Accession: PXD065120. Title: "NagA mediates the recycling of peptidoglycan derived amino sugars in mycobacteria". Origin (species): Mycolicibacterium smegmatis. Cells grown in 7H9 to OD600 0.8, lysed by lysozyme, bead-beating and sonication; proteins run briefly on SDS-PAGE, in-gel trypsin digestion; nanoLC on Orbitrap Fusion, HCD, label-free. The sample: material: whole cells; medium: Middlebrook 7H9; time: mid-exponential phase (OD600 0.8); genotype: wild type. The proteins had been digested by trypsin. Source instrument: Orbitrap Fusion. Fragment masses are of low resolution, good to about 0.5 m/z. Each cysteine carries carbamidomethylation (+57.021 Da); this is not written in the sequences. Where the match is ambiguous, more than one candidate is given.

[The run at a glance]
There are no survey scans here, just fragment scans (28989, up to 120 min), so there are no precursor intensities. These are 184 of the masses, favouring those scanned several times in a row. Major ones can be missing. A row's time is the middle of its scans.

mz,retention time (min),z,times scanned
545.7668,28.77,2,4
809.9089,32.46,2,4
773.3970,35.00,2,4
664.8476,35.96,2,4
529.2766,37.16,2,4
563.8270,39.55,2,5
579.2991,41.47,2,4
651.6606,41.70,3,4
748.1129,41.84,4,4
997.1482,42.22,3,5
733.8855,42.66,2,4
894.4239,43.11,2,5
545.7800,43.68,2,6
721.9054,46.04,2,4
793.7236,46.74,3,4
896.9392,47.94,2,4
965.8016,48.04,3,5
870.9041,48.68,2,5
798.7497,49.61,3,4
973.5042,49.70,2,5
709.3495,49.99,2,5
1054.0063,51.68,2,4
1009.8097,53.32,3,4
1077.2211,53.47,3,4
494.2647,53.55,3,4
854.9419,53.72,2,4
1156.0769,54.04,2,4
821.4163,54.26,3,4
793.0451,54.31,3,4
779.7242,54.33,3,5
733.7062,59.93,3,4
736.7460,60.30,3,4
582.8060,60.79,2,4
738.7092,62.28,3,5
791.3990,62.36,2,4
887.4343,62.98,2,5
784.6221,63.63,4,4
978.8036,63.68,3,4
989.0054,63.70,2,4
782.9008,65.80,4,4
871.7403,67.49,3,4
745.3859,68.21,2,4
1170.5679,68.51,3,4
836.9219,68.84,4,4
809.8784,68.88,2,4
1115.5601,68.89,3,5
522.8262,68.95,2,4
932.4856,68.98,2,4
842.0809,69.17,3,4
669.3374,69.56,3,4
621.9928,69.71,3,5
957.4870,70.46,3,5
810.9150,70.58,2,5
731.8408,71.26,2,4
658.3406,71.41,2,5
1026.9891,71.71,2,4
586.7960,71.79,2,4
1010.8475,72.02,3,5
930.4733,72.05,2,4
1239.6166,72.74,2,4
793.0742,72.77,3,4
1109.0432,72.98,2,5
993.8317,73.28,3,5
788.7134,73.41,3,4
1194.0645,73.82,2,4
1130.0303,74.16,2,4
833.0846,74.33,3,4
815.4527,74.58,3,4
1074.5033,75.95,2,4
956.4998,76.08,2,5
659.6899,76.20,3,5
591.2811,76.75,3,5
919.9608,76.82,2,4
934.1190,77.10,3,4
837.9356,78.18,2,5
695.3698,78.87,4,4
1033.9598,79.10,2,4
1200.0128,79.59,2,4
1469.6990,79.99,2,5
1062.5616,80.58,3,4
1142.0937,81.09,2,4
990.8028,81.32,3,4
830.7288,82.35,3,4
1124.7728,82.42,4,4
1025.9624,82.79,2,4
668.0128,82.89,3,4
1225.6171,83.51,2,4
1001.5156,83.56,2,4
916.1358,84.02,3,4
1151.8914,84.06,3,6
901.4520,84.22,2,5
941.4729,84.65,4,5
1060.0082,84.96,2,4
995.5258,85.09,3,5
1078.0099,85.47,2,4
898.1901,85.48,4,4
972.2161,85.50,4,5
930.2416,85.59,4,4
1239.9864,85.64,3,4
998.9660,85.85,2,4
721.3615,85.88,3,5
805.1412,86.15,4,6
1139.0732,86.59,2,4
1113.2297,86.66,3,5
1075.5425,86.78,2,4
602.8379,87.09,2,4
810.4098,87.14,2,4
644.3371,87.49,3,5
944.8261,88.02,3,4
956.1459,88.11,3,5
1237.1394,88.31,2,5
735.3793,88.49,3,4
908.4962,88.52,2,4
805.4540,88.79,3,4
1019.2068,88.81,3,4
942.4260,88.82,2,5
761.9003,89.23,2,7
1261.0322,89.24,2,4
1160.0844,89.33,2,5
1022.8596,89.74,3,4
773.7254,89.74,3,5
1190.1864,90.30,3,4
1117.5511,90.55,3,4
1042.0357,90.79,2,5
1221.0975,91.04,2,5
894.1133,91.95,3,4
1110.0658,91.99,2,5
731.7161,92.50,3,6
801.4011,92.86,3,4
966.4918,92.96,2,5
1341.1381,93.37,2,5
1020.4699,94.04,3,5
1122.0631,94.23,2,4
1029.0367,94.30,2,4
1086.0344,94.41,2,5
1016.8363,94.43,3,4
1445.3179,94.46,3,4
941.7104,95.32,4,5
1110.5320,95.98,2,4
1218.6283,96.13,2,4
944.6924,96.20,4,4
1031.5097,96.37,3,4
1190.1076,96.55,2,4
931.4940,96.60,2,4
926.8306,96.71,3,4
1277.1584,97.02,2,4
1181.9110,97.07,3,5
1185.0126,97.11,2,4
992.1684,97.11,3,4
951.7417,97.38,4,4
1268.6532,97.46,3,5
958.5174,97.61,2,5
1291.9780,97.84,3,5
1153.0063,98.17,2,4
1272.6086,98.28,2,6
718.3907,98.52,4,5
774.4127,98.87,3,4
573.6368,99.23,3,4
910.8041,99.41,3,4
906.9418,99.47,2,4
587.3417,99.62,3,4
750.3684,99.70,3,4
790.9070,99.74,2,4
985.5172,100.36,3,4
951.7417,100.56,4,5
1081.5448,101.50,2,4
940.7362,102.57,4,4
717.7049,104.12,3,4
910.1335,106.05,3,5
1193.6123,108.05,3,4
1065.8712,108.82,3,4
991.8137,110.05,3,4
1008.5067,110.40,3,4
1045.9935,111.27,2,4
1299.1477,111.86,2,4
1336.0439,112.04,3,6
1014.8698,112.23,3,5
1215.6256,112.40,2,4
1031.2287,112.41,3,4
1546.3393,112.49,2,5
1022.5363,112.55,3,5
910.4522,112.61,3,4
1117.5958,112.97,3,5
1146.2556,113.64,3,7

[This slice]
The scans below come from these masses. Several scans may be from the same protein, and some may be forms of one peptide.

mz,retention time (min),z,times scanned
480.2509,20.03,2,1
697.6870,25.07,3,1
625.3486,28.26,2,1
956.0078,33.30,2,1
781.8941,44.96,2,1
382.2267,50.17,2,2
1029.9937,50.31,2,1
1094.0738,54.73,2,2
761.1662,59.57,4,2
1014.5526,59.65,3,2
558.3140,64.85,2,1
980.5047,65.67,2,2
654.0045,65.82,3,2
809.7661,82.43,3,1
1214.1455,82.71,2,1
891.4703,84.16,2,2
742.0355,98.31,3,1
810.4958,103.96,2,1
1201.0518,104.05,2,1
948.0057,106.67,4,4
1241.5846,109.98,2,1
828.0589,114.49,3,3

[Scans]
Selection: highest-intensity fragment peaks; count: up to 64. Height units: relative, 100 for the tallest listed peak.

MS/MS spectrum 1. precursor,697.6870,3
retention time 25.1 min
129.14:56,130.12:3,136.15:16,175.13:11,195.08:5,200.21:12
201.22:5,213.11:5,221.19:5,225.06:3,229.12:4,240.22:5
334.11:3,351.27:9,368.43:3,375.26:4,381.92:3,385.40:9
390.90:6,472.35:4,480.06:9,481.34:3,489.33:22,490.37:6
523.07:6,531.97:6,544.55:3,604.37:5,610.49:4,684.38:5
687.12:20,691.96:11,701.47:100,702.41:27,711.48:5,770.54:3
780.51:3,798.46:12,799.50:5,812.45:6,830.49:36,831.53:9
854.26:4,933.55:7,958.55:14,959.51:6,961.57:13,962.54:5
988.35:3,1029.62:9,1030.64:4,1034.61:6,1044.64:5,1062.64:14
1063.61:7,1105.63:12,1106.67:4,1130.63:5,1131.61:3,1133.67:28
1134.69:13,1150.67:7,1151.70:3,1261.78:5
Ion assignments: 175.13 [y1 +R], 375.26 [y3 +SI], 489.33 [y4 +N], 604.37 [y5 +D], 701.47 [y6 +P], 351.27 [y6++], 830.49 [y7 +E], 958.55 [y8 +K], 480.06 [y8++], 1029.62 [y9 +A], 1130.63 [y10 +T], 229.12 [b2 +VE], 385.40 [b3 +R], 610.49 [b5 +PQ], 711.48 [b6 +T], 798.46 [b7 +S], 961.57 [b8 +Y], 481.34 [b8++], 1062.64 [b9 +T], 531.97 [b9++], 1133.67 [b10 +A], 1261.78 [b11 +K], 472.35 [y4-NH3], 684.38 [y6-NH3], 812.45 [y7-H2O], 780.51 [b7-H2O], 1044.64 [b9-H2O], 687.12 [b12-H2O++], 770.54 [a7], 933.55 [a8], 1105.63 [a10], 691.96 [precursor-H2O+++], 136.15 [imm Y], 490.37 [y4 13C], 702.41 [y6 13C], 799.50 [b7 13C], 831.53 [y7 13C], 959.51 [y8 13C], 962.54 [b8 13C], 1030.64 [y9 13C], 1063.61 [b9 13C], 1131.61 [y10 13C], 1134.69 [b10 13C]
Peptide call: VERPQTSYTAKEPDNSIR
Match probability: 0.99

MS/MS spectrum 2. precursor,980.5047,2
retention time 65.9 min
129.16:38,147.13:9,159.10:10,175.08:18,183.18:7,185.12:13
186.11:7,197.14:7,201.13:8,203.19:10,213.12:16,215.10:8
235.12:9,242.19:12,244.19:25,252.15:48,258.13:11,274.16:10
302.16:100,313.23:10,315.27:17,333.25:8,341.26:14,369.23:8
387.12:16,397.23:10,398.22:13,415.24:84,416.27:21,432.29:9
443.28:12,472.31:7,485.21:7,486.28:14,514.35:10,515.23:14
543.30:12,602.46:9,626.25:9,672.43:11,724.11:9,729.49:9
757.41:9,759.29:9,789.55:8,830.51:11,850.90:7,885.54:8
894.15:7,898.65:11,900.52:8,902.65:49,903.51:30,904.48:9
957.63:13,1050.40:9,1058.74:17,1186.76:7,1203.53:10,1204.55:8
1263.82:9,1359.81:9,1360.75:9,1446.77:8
Ion assignments: 147.13 [y1 +K], 244.19 [y2 +P], 315.27 [y3 +A], 443.28 [y4 +K], 757.41 [y7 +SNL], 957.63 [y9 +AE], 1359.81 [y12 +TDW], 1446.77 [y13 +S], 724.11 [y13++], 203.19 [b2 +SD], 302.16 [b3 +V], 415.24 [b4 +L], 514.35 [b5 +V], 1203.53 [b11], 129.16 [y1-H2O], 185.12 [b2-H2O], 397.23 [b4-H2O], 398.22 [b4-NH3], 175.08 [a2], 274.16 [a3], 486.28 [a5], 789.55 [a8], 159.10 [imm W], 416.27 [b4 13C], 1204.55 [b11 13C], 1360.75 [y12 13C]
Peptide call: SDVLVSTDWAESNLKAPK
Match probability: 0.99

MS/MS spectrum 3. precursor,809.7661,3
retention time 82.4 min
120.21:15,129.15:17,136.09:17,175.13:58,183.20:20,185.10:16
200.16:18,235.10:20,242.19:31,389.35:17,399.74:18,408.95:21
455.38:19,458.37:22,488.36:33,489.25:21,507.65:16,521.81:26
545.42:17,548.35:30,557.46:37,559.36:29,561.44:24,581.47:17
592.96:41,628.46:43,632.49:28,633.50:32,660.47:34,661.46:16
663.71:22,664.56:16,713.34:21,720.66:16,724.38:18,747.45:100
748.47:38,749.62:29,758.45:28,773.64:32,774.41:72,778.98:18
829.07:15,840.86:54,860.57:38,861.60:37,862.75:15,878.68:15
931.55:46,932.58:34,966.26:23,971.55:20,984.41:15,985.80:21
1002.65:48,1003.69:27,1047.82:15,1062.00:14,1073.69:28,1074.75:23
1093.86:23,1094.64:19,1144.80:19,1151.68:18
Ion assignments: 175.13 [y1 +R], 389.35 [y3 +TL], 488.36 [y4 +V], 559.36 [y5 +A], 660.47 [y6 +T], 747.45 [y7 +S], 860.57 [y8 +L], 931.55 [y9 +A], 1002.65 [y10 +A], 1073.69 [y11 +A], 1144.80 [y12 +A], 1093.86 [y23++], 129.15 [b2 +AG], 242.19 [b3 +L], 840.86 [b19++], 633.50 [b14-H2O++], 713.34 [b8 or b16++], 661.46 [y6 13C], 748.47 [y7 13C], 932.58 [y9 13C], 1003.69 [y10 13C], 1074.75 [y11 13C]
Peptide call: AGLPGSTEDKGAQAAAAALSTAVTLR
Match probability: 0.99

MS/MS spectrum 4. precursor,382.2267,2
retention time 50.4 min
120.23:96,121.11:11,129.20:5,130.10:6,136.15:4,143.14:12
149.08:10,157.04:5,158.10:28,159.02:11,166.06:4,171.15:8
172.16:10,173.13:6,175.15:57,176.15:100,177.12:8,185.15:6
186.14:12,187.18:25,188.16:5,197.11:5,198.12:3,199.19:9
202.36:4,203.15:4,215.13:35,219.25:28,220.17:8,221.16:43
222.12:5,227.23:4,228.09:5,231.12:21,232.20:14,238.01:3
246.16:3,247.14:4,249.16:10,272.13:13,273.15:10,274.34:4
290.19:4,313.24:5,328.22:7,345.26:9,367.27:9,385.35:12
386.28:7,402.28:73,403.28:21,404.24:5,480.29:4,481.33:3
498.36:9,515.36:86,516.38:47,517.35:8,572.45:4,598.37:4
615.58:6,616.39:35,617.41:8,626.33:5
Ion assignments: 175.15 [y1 +R], 232.20 [y2 +G], 345.26 [y3 +I], 402.28 [y4 +G], 515.36 [y5 +L], 616.39 [y6 +T], 249.16 [b2 +FT], 158.10 [y1-NH3], 215.13 [y2-NH3], 328.22 [y3-NH3], 498.36 [y5-NH3], 598.37 [y6-H2O], 231.12 [b2-H2O], 221.16 [a2], 403.28 [y4 13C], 617.41 [y6 13C]
Peptide call: FTLGIGR
Match probability: 0.99

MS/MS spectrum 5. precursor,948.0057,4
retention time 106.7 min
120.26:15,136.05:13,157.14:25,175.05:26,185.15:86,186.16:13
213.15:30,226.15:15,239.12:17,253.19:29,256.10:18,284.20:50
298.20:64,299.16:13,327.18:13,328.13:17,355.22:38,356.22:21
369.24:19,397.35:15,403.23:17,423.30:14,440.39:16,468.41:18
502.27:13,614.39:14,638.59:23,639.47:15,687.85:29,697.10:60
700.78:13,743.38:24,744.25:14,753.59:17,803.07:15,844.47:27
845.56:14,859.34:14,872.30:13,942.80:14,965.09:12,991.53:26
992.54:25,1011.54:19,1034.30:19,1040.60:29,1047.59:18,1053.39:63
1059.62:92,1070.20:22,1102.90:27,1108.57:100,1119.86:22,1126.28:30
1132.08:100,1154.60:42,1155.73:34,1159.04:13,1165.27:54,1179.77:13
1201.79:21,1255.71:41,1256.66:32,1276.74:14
Ion assignments: 175.05 [y1 +R], 743.38 [y6], 844.47 [y7 +T], 991.53 [y8 +F], 1154.60 [y9 +Y], 1255.71 [y10 +T], 697.10 [y11++ +H], 753.59 [y12++ +L], 965.09 [y25+++], 185.15 [b2 +LA], 298.20 [b3 +I], 397.35 [b4 +V], 468.41 [b5 +A], 157.14 [a2 or y1-H2O], 136.05 [imm Y], 744.25 [y6 13C], 845.56 [y7 13C], 1155.73 [y9 13C], 1256.66 [y10 13C]
Peptide call: LAIVAFGPQTLALGGREFDDVILHTYFTPETLQR
Match probability: 0.90

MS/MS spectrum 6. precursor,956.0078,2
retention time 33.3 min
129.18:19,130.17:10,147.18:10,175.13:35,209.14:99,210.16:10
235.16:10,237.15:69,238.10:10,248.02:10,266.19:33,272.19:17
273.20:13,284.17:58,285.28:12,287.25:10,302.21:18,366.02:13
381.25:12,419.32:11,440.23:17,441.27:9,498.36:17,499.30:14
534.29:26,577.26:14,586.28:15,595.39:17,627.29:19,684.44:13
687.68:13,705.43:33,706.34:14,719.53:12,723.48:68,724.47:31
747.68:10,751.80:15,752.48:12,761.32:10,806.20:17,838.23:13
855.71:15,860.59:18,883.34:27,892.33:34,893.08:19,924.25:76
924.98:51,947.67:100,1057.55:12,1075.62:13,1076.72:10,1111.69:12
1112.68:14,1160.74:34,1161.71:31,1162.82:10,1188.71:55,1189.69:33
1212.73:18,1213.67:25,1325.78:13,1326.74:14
Ion assignments: 147.18 [y1 +K], 284.17 [y2 +H], 723.48 [y7], 419.32 [b3 +FRD], 534.29 [b4 +D], 761.32 [b6 +KV], 860.59 [b7 +V], 1075.62 [b9 +QS], 1188.71 [b10 +I], 129.18 [y1-H2O], 266.19 [y2-H2O], 381.25 [y3-H2O], 705.43 [y7-H2O], 287.25 [b2-NH3], 1057.55 [b9-H2O], 1325.78 [b12-NH3], 706.34 [y7-H2O 13C], 724.47 [y7 13C], 1076.72 [b9 13C], 1189.69 [b10 13C], 1326.74 [b12-NH3 13C]
Peptide call: FRDDKVVQSIPGGIDHK
Match probability: 0.99

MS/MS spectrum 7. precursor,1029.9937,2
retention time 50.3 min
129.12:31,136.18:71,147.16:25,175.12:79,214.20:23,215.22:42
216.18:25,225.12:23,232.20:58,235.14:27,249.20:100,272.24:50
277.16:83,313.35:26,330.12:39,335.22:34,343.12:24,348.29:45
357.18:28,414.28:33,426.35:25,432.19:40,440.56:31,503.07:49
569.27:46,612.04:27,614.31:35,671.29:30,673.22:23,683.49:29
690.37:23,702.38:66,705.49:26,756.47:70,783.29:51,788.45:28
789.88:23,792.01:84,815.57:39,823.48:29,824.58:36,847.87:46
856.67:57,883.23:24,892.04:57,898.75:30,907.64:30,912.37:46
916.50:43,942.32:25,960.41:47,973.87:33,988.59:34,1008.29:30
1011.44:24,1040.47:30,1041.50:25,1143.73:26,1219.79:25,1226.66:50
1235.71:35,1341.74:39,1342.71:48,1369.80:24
Ion assignments: 175.12 [y1 +R], 335.22 [y2 +C], 569.27 [y4 +AY], 783.29 [y6 +TI], 912.37 [y7 +E], 1040.47 [y8 +K], 1226.66 [y10 +GE], 1341.74 [y11 +D], 671.29 [y11++], 756.47 [y13++ +GL], 792.01 [y14++ +A], 856.67 [y15++ +E], 892.04 [y16++ +A], 277.16 [b2 +LY], 348.29 [b3 +A], 330.12 [b3-H2O], 249.20 [a2], 690.37 [a7], 136.18 [imm Y], 1041.50 [y8 13C]
Peptide call: LYAEAGLDGEKETIAYCR
Match probability: 0.99

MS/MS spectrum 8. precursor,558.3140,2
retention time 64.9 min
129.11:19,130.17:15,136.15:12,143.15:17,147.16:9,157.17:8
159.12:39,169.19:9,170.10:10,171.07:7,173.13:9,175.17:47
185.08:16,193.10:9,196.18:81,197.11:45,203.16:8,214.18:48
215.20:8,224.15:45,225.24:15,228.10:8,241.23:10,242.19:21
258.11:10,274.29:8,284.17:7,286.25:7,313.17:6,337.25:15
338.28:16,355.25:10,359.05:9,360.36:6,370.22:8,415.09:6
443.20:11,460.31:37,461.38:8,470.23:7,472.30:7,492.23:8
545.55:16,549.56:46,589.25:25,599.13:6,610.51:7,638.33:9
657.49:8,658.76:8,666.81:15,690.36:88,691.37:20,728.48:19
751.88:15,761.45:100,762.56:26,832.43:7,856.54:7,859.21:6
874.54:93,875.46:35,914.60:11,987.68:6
Ion assignments: 175.17 [y1 +R], 274.29 [y2 +V], 460.31 [y3 +W], 589.25 [y4 +E], 690.36 [y5 +T], 761.45 [y6 +A], 874.54 [y7 +L], 987.68 [y8 +L], 242.19 [b2 +QL], 355.25 [b3 +L], 157.17 [y1-H2O], 443.20 [y3-NH3], 286.25 [y4-H2O++], 856.54 [y7-H2O], 224.15 [b2-H2O], 337.25 [b3-H2O], 338.28 [b3-NH3], 638.33 [b6-H2O], 214.18 [a2], 549.56 [precursor-H2O++], 159.12 [imm W], 461.38 [y3 13C], 691.37 [y5 13C], 762.56 [y6 13C], 875.46 [y7 13C]
Peptide call: QLLATEWVR
Match probability: 0.99

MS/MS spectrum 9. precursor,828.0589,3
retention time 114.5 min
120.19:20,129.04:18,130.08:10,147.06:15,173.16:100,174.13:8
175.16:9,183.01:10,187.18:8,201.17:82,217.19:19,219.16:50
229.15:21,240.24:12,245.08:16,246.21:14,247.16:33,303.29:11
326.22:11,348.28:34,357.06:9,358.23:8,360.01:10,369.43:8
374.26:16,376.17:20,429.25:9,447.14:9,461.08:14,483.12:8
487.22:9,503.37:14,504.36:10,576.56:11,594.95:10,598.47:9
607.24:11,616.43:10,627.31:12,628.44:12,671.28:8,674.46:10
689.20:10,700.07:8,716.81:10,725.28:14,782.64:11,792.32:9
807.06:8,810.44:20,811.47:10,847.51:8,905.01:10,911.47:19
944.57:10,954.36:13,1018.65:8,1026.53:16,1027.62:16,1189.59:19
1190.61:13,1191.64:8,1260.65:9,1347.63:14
Ion assignments: 147.06 [y1 +K], 246.21 [y2 +V], 374.26 [y4 +GA], 503.37 [y5 +E], 616.43 [y6 +I], 810.44 [y8 +GH], 911.47 [y9 +T], 1026.53 [y10 +D], 1189.59 [y11 +Y], 1260.65 [y12 +A], 1347.63 [y13 +S], 674.46 [y13++], 782.64 [y15++ +DT], 1018.65 [y19++], 201.17 [b2 +TV], 348.28 [b3 +F], 229.15 [y2-NH3], 429.25 [b4-H2O], 173.16 [a2], 120.19 [imm F], 811.47 [y8 13C], 1190.61 [y11 13C]
Peptide call: TVFVEVDEDTSAYDTGHIEGAVK
Match probability: 0.99

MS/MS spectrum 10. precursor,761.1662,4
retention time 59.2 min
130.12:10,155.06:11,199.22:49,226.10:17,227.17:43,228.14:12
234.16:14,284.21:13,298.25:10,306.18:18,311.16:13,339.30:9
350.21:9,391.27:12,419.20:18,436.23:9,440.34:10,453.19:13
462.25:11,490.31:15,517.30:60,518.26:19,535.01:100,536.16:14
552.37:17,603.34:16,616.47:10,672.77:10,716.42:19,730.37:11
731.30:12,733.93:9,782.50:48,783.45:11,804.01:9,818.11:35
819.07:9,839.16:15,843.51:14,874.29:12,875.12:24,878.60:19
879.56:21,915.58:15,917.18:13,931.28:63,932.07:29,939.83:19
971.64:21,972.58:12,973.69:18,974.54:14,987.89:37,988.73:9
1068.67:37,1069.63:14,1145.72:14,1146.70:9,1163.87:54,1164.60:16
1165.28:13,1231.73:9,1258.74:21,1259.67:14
Ion assignments: 234.16 [y2 +SK], 517.30 [y4 +PW], 616.47 [y5 +V], 730.37 [y6 +N], 843.51 [y7 +I], 971.64 [y9 +GA], 1068.67 [y10 +P], 535.01 [y10++], 1163.87 [y21++], 227.17 [b2 +IL], 298.25 [b3 +A], 603.34 [b6 +PAH], 716.42 [b7 +L], 931.28 [b17++], 987.89 [b18++ +I], 875.12 [b25+++], 130.12 [y1-NH3], 1164.60 [y11-NH3], 199.22 [a2], 518.26 [y4 13C], 972.58 [y9 13C], 1069.63 [y10 13C]
Peptide call: ILAPAHLPQEQSQRPGHIPGAINVPWSK
Match probability: 0.99

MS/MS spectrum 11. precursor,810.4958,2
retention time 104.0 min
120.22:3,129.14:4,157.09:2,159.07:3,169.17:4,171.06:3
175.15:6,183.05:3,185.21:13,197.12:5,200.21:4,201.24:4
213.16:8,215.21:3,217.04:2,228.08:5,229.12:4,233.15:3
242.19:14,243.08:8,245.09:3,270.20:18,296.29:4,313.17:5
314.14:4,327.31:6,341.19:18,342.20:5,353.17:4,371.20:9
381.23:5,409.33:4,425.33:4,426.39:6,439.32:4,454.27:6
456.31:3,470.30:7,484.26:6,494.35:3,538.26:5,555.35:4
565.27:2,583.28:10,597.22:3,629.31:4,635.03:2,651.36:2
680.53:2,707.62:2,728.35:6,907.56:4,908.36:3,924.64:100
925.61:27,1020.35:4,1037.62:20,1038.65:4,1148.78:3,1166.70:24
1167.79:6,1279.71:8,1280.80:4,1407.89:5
Ion assignments: 175.15 [y1 +R], 629.31 [y6], 728.35 [y7 +V], 924.64 [y9 +PV], 1037.62 [y10 +I], 1166.70 [y11 +E], 1279.71 [y12 +I], 1407.89 [y14 +GA], 213.16 [b2 +VL], 270.20 [b3 +G], 341.19 [b4 +A], 454.27 [b5 +I], 583.28 [b6 +E], 157.09 [y1-H2O], 228.08 [y2-H2O], 907.56 [y9-NH3], 565.27 [b6-H2O], 185.21 [a2], 242.19 [a3], 313.17 [a4], 426.39 [a5], 555.35 [a6], 925.61 [y9 13C], 1038.65 [y10 13C], 1167.79 [y11 13C], 1280.80 [y12 13C]
Peptide call: VLGAIEIPVVAQALAR
Match probability: 0.99

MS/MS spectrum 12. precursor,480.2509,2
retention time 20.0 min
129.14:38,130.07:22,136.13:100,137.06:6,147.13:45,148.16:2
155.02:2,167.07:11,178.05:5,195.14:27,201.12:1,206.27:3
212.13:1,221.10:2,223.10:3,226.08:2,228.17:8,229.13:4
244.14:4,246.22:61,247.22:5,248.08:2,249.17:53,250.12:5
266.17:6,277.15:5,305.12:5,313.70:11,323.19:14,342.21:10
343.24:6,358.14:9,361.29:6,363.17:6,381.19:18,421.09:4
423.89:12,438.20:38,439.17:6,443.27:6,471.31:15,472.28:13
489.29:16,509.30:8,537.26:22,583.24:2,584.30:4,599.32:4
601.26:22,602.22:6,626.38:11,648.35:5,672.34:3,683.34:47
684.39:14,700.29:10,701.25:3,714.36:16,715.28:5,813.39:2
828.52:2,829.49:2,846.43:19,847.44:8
Ion assignments: 147.13 [y1 +K], 246.22 [y2 +V], 361.29 [y3 +D], 489.29 [y4 +Q], 626.38 [y5 +H], 313.70 [y5++], 683.34 [y6 +G], 342.21 [y6++], 846.43 [y7 +Y], 423.89 [y7++], 277.15 [b2 +LY], 599.32 [b5 +GHQ], 714.36 [b6 +D], 813.39 [b7 +V], 129.14 [y1-H2O], 228.17 [y2-H2O], 828.52 [y7-H2O], 249.17 [a2], 443.27 [a4], 136.13 [imm Y], 684.39 [y6 13C], 715.28 [b6 13C], 847.44 [y7 13C]
Peptide call: LYGHQDVK
Match probability: 0.99

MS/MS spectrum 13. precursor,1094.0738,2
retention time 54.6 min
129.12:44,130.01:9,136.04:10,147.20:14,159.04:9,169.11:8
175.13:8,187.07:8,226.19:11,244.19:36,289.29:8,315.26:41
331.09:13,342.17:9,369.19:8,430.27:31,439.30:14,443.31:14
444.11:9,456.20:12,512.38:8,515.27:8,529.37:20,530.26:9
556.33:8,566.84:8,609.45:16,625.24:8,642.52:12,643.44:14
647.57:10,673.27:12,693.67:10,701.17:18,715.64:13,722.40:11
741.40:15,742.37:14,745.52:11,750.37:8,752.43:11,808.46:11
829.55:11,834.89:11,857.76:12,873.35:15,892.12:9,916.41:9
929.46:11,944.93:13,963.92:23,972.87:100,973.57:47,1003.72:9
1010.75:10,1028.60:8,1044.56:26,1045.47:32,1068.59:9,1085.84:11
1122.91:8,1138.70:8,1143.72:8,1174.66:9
Against scan 2, the neutral mass is about 227.14 Da heavier. Recurring here: that scan's y1, y2 and y4. Shifted by that mass: that scan's b2 to 430.27 (b4 here), b3 to 529.37 (b5 here), b5 to 741.40 (b7 here).
Ion assignments: 147.20 [y1 +K], 244.19 [y2 +P], 443.31 [y4 +KA], 556.33 [y5 +L], 1143.72 [y10], 430.27 [b4], 529.37 [b5 +V], 741.40 [b7 +LV], 929.46 [b9 +ST], 1044.56 [b10 +D], 972.87 [b18++], 129.12 [y1-H2O], 226.19 [y2-H2O], 512.38 [b5-NH3], 315.26 [y3 or b3], 159.04 [imm W], 530.26 [b5 13C]
Peptide call: ARSDVLVSTDWAESNLKAPK
Match probability: 0.99

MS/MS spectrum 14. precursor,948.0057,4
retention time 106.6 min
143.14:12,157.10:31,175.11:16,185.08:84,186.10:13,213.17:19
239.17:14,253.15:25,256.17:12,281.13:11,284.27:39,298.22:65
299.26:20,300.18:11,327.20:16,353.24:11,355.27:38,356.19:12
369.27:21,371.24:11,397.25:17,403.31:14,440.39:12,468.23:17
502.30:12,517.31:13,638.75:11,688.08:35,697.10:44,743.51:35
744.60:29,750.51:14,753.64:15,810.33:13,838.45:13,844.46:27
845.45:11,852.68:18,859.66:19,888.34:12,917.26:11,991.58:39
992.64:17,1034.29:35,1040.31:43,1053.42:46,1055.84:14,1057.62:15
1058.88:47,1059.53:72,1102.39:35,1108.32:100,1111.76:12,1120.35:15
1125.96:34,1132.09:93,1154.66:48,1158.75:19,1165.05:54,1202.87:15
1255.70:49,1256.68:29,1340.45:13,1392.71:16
The same precursor as scan 5 and at about the same time. Shared peaks include that scan's y1, y6, y7, y8, y9, y10, y11++ and y12++.
Ion assignments: 175.11 [y1 +R], 517.31 [y4 +TLQ], 743.51 [y6 +PE], 844.46 [y7 +T], 991.58 [y8 +F], 1154.66 [y9 +Y], 1255.70 [y10 +T], 1392.71 [y11 +H], 697.10 [y11++], 753.64 [y12++ +L], 859.66 [y14++ +VI], 917.26 [y15++ +D], 1040.31 [y27+++], 1108.32 [y29+++ +FG], 1165.05 [y31+++ +VA], 185.08 [b2 +LA], 298.22 [b3 +I], 397.25 [b4 +V], 468.23 [b5 +A], 1111.76 [b11], 440.39 [a5], 157.10 [a2 or y1-H2O], 845.45 [y7 13C], 992.64 [y8 13C], 1256.68 [y10 13C]
Peptide call: LAIVAFGPQTLALGGREFDDVILHTYFTPETLQR
Match probability: 0.99

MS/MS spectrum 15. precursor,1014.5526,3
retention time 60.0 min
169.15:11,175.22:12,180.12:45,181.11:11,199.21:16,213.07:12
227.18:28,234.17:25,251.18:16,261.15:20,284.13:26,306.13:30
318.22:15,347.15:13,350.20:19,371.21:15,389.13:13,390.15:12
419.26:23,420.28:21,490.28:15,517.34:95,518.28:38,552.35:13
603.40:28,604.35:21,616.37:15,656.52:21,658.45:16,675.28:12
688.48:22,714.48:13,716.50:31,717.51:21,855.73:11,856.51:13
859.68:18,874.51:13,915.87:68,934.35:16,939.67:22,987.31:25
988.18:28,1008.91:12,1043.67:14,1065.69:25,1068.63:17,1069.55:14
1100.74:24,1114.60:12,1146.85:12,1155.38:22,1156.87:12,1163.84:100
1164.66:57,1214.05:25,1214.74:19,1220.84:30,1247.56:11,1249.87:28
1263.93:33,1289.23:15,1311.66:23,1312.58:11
The same neutral mass as scan 10, in a different charge state. Recurring here: that scan's b2, b6, b7, y2, y4, y5, y10 and y21++.
Ion assignments: 234.17 [y2 +SK], 420.28 [y3 +W], 517.34 [y4 +P], 616.37 [y5 +V], 1068.63 [y10], 1163.84 [y21++], 859.68 [y23+++ +HL], 915.87 [y25+++ +PA], 227.18 [b2 +IL], 603.40 [b6], 716.50 [b7 +L], 1156.87 [b22++], 1311.66 [b25++ +NVP], 199.21 [a2], 688.48 [a7 or y13++], 1008.91 [precursor-H2O+++], 518.28 [y4 13C], 1069.55 [y10 13C]
Peptide call: ILAPAHLPQEQSQRPGHIPGAINVPWSK
Match probability: 0.90

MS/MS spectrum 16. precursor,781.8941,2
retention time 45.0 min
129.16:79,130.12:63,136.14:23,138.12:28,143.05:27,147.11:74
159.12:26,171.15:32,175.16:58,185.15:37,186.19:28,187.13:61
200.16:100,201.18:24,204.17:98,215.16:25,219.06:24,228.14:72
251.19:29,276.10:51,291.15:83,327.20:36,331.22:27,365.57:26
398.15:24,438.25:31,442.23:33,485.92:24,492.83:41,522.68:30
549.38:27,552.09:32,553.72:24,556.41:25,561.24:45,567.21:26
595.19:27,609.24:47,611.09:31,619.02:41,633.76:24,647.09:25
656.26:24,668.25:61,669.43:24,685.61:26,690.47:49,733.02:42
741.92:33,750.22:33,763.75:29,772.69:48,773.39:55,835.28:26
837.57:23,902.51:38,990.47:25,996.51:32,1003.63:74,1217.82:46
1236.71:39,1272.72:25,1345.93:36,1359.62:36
Ion assignments: 147.11 [y1 +K], 204.17 [y2 +G], 291.15 [y3 +S], 438.25 [y4 +F], 567.21 [y5 +E], 561.24 [y10++], 1236.71 [y11 +D], 619.02 [y11++], 668.25 [y12++ +V], 228.14 [b2 +NL], 327.20 [b3 +V], 442.23 [b4 +D], 996.51 [b9], 1272.72 [b11 +EF], 1359.62 [b12 +S], 129.16 [y1-H2O], 200.16 [a2], 772.69 [precursor-H2O++]
Peptide call: NLVDVRSPDEFSGK
Match probability: 0.99

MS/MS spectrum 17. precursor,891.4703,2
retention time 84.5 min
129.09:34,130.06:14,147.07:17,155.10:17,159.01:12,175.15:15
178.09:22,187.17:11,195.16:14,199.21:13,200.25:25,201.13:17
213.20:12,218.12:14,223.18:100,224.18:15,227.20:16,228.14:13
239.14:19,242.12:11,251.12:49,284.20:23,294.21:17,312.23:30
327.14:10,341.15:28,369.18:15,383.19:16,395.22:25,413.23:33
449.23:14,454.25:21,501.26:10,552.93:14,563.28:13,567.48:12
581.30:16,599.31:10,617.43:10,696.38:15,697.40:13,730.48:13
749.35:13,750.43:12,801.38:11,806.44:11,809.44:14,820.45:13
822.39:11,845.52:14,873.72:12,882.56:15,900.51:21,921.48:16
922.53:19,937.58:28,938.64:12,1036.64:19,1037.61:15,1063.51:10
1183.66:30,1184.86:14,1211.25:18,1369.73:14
Ion assignments: 341.15 [y3 +GHK], 454.25 [y4 +L], 567.48 [y5 +L], 696.38 [y6 +E], 937.58 [y8 +LQ], 1036.64 [y9 +V], 1183.66 [y10 +F], 1369.73 [y11 +W], 175.15 [b2 +SS], 312.23 [b3 +H], 413.23 [b4 +T], 599.31 [b5 +W], 845.52 [b7 +FV], 129.09 [y1-H2O], 806.44 [y7-H2O], 294.21 [b3-H2O], 395.22 [b4-H2O], 581.30 [b5-H2O], 147.07 [a2 or y1], 284.20 [y2 or a3], 882.56 [precursor-H2O++], 159.01 [imm W], 938.64 [y8 13C], 1037.61 [y9 13C], 1184.86 [y10 13C]
Peptide call: SSHTWFVLQELLGHK
Match probability: 0.99

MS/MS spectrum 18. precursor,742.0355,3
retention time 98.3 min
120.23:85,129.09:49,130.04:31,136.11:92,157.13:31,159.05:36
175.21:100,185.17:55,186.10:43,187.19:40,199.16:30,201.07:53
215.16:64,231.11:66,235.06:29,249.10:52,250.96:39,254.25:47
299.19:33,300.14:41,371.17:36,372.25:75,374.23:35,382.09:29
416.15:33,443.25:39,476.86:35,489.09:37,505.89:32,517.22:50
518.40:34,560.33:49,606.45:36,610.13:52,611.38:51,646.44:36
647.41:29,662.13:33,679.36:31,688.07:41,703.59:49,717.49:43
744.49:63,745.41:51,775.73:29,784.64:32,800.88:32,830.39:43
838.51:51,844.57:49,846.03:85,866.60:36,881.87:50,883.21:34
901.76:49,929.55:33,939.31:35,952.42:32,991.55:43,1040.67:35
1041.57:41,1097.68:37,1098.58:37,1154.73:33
Relative to scan 5, the neutral mass is about 1564.91 Da lighter. The peaks in common include scan 5's y1, y7, y8 and y9.
Ion assignments: 175.21 [y1 +R], 416.15 [y3 +LQ], 517.22 [y4 +T], 646.44 [y5 +E], 844.57 [y7 +TP], 991.55 [y8 +F], 1154.73 [y9 +Y], 157.13 [y1-H2O], 249.10 [a2], 120.23 [imm F], 136.11 [imm Y]
Peptide call: EFDDVILHTYFTPETLQR
Match probability: 0.99

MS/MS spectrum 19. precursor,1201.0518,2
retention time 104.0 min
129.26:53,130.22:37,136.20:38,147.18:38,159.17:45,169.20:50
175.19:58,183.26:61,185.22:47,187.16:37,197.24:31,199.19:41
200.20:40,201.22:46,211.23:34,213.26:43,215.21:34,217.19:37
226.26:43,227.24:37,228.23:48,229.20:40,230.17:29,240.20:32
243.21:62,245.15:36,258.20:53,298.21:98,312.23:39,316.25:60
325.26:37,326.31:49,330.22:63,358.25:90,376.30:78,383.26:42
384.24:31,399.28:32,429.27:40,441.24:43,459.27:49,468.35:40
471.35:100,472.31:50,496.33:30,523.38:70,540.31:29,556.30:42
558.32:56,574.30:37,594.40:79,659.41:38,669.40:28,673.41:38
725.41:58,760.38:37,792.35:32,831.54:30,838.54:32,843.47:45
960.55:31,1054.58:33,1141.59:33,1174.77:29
Ion assignments: 147.18 [y1 +K], 376.30 [y3 +TQ], 523.38 [y4 +F], 594.40 [y5 +A], 725.41 [y6 +M], 838.54 [y7 +L], 1054.58 [y9 +SE], 1141.59 [y10 +S], 187.16 [b2 +VS], 316.25 [b3 +E], 429.27 [b4 +L], 558.32 [b5 +E], 673.41 [b6 +D], 169.20 [b2-H2O], 298.21 [b3-H2O], 540.31 [b5-H2O], 159.17 [a2]
Peptide call: VSELEDLTEDESSELMAFTQK
Match probability: 0.99

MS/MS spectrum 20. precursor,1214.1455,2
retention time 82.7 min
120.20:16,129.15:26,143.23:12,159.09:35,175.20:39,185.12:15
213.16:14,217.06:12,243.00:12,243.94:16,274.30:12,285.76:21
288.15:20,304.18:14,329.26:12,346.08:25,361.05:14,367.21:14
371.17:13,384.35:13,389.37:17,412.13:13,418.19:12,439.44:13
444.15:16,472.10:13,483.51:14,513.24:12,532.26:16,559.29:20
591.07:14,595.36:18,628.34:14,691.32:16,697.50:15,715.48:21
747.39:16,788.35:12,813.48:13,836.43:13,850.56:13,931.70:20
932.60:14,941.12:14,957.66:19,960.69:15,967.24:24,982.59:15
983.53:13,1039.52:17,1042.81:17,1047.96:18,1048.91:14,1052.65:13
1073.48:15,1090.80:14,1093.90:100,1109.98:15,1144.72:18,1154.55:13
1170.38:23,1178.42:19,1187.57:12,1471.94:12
Same neutral mass as scan 3, in a different charge state and at about the same time. The peaks in common include scan 3's y1, y3, y5, y7, y9, y11, y12 and y23++.
Ion assignments: 175.20 [y1 +R], 288.15 [y2 +L], 389.37 [y3 +T], 559.29 [y5 +AV], 747.39 [y7 +ST], 931.70 [y9 +AL], 1073.48 [y11 +AA], 1144.72 [y12 +A], 1471.94 [y16], 1093.90 [y23++], 129.15 [b2 +AG], 483.51 [b6], 932.60 [y9 13C]
Peptide call: AGLPGSTEDKGAQAAAAALSTAVTLR
Match probability: 0.99

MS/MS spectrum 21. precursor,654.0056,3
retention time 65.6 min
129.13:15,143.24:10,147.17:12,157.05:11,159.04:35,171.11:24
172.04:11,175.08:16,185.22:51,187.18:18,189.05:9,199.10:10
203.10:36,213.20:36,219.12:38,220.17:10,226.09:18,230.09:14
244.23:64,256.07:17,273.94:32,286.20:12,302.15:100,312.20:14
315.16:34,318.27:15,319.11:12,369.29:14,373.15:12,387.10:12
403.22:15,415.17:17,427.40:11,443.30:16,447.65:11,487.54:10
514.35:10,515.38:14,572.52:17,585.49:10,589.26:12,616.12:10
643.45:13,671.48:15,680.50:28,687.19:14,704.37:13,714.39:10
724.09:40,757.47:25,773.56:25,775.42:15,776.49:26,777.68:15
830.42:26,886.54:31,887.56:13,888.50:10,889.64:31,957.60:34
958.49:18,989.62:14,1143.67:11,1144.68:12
The same neutral mass as scan 2, at another charge and at about the same time. Shared peaks include that scan's b5, y1, y2, y3, y4, y7, y9 and y13++.
Ion assignments: 147.17 [y1 +K], 244.23 [y2 +P], 315.16 [y3 +A], 443.30 [y4 +K], 757.47 [y7 +SNL], 886.54 [y8 +E], 957.60 [y9 +A], 1143.67 [y10 +W], 572.52 [y10++], 680.50 [y12++ +TD], 724.09 [y13++ +S], 773.56 [y14++ +V], 830.42 [y15++ +L], 203.10 [b2 +SD], 302.15 [b3 +V], 415.17 [b4 +L], 514.35 [b5 +V], 129.13 [y1-H2O], 671.48 [y12-H2O++], 175.08 [a2], 159.04 [imm W], 887.56 [y8 13C], 958.49 [y9 13C]
Peptide call: SDVLVSTDWAESNLKAPK
Match probability: 0.99

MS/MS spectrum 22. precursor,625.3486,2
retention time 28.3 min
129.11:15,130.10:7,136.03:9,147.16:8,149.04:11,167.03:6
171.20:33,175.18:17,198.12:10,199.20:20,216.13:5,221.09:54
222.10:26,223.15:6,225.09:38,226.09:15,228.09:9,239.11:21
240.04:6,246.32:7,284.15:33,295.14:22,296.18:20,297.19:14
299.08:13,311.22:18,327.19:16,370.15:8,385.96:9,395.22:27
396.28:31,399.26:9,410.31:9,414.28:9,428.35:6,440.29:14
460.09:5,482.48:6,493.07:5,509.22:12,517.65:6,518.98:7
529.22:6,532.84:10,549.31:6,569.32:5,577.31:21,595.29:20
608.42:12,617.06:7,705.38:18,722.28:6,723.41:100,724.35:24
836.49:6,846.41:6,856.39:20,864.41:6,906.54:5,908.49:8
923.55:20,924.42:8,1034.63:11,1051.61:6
Compared with scan 6, this peptide measures about 661.32 Da lighter. Recurring here: scan 6's y1, y2 and y7. Shifted by that mass: that scan's b7 to 199.20 (b2 here), b9 to 414.28 (b4 here).
Ion assignments: 147.16 [y1 +K], 284.15 [y2 +H], 399.26 [y3 +D], 569.32 [y5 +GI], 723.41 [y7 +PG], 836.49 [y8 +I], 923.55 [y9 +S], 1051.61 [y10 +Q], 199.20 [b2 +VV], 327.19 [b3 +Q], 414.28 [b4 +S], 129.11 [y1-H2O], 705.38 [y7-H2O], 906.54 [y9-NH3], 396.28 [b4-H2O], 171.20 [a2], 724.35 [y7 13C], 924.42 [y9 13C]
Peptide call: VVQSIPGGIDHK
Match probability: 0.99

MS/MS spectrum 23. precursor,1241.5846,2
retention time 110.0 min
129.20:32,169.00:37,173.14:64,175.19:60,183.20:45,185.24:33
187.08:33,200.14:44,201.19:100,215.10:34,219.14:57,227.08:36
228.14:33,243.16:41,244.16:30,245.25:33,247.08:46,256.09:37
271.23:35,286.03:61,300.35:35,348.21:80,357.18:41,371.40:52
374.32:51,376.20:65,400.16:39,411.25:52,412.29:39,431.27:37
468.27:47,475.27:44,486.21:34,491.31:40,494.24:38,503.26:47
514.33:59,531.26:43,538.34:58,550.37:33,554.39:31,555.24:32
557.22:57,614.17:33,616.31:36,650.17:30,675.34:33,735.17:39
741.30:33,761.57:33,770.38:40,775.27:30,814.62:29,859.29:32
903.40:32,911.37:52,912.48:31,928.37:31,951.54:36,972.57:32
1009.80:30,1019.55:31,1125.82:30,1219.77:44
The same neutral mass as scan 9, at another charge, but 5 min earlier. Shared peaks include that scan's b2, b3, y4, y5, y6 and y9.
Ion assignments: 374.32 [y4], 503.26 [y5 +E], 616.31 [y6 +I], 911.37 [y9 +TGH], 201.19 [b2 +TV], 348.21 [b3 +F], 675.34 [b6 +VEV], 1009.80 [y19-H2O++], 173.14 [a2], 912.48 [y9 13C]
Peptide call: TVFVEVDEDTSAYDTGHIEGAVK
Match probability: 0.90

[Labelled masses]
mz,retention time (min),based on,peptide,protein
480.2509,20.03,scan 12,LYGHQDVK,MSMEG_5789
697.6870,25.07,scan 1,VERPQTSYTAKEPDNSIR,MSMEG_5789
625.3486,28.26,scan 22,VVQSIPGGIDHK,Luciferase-like domain-containing protein (A0QUL2)
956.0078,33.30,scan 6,FRDDKVVQSIPGGIDHK,Luciferase-like domain-containing protein (A0QUL2)
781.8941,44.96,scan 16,NLVDVRSPDEFSGK,MSMEG_5789
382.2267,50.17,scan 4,FTLGIGR,Luciferase-like domain-containing protein (A0QUL2)
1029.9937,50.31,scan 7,LYAEAGLDGEKETIAYCR,MSMEG_5789
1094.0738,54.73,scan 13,ARSDVLVSTDWAESNLKAPK,MSMEG_5789
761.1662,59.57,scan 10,ILAPAHLPQEQSQRPGHIPGAINVPWSK,MSMEG_5789
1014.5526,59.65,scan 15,ILAPAHLPQEQSQRPGHIPGAINVPWSK,MSMEG_5789
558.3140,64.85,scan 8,QLLATEWVR,Histidine triad (HIT) protein (I7G0X1)
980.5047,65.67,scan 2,SDVLVSTDWAESNLKAPK,MSMEG_5789
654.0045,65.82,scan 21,SDVLVSTDWAESNLKAPK,MSMEG_5789
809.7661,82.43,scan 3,AGLPGSTEDKGAQAAAAALSTAVTLR,ribH
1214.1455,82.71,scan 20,AGLPGSTEDKGAQAAAAALSTAVTLR,ribH
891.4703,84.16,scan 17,SSHTWFVLQELLGHK,MSMEG_5789
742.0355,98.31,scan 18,EFDDVILHTYFTPETLQR,Luciferase-like domain-containing protein (A0QUL2)
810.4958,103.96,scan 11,VLGAIEIPVVAQALAR,ribH
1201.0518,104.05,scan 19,VSELEDLTEDESSELMAFTQK,Histidine triad (HIT) protein (I7G0X1)
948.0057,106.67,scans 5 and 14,LAIVAFGPQTLALGGREFDDVILHTYFTPETLQR,Luciferase-like domain-containing protein (A0QUL2)
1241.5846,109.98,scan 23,TVFVEVDEDTSAYDTGHIEGAVK,MSMEG_5789
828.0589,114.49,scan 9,TVFVEVDEDTSAYDTGHIEGAVK,MSMEG_5789

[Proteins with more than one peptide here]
- Scans 1, 2, 7, 9, 10, 12, 13, 15, 16, 17, 21 and 23: 9 peptides of Putative thiosulfate sulfurtransferase (MSMEG_5789, A0R4C9). These scans cover residues 2-44, 100-107, 128-145, 159-200, 217-234 and 239-253 of its 277 residues.
- Scans 3, 11 and 20: 2 peptides of 6,7-dimethyl-8-ribityllumazine synthase (ribH, I7FD83). These scans cover residues 55-70 and 128-153 of its 158 residues.
- Scans 4, 5, 6, 14, 18 and 22: 5 peptides of Luciferase-like domain-containing protein (MSMEG_2249, A0QUL2). These scans cover residues 126-132, 192-225 and 295-311 of its 376 residues.
- Scans 8 and 19: 2 peptides of Histidine triad (HIT) protein (MSMEI_2858, I7G0X1). These scans cover residues 94-114 and 179-187 of its 205 residues.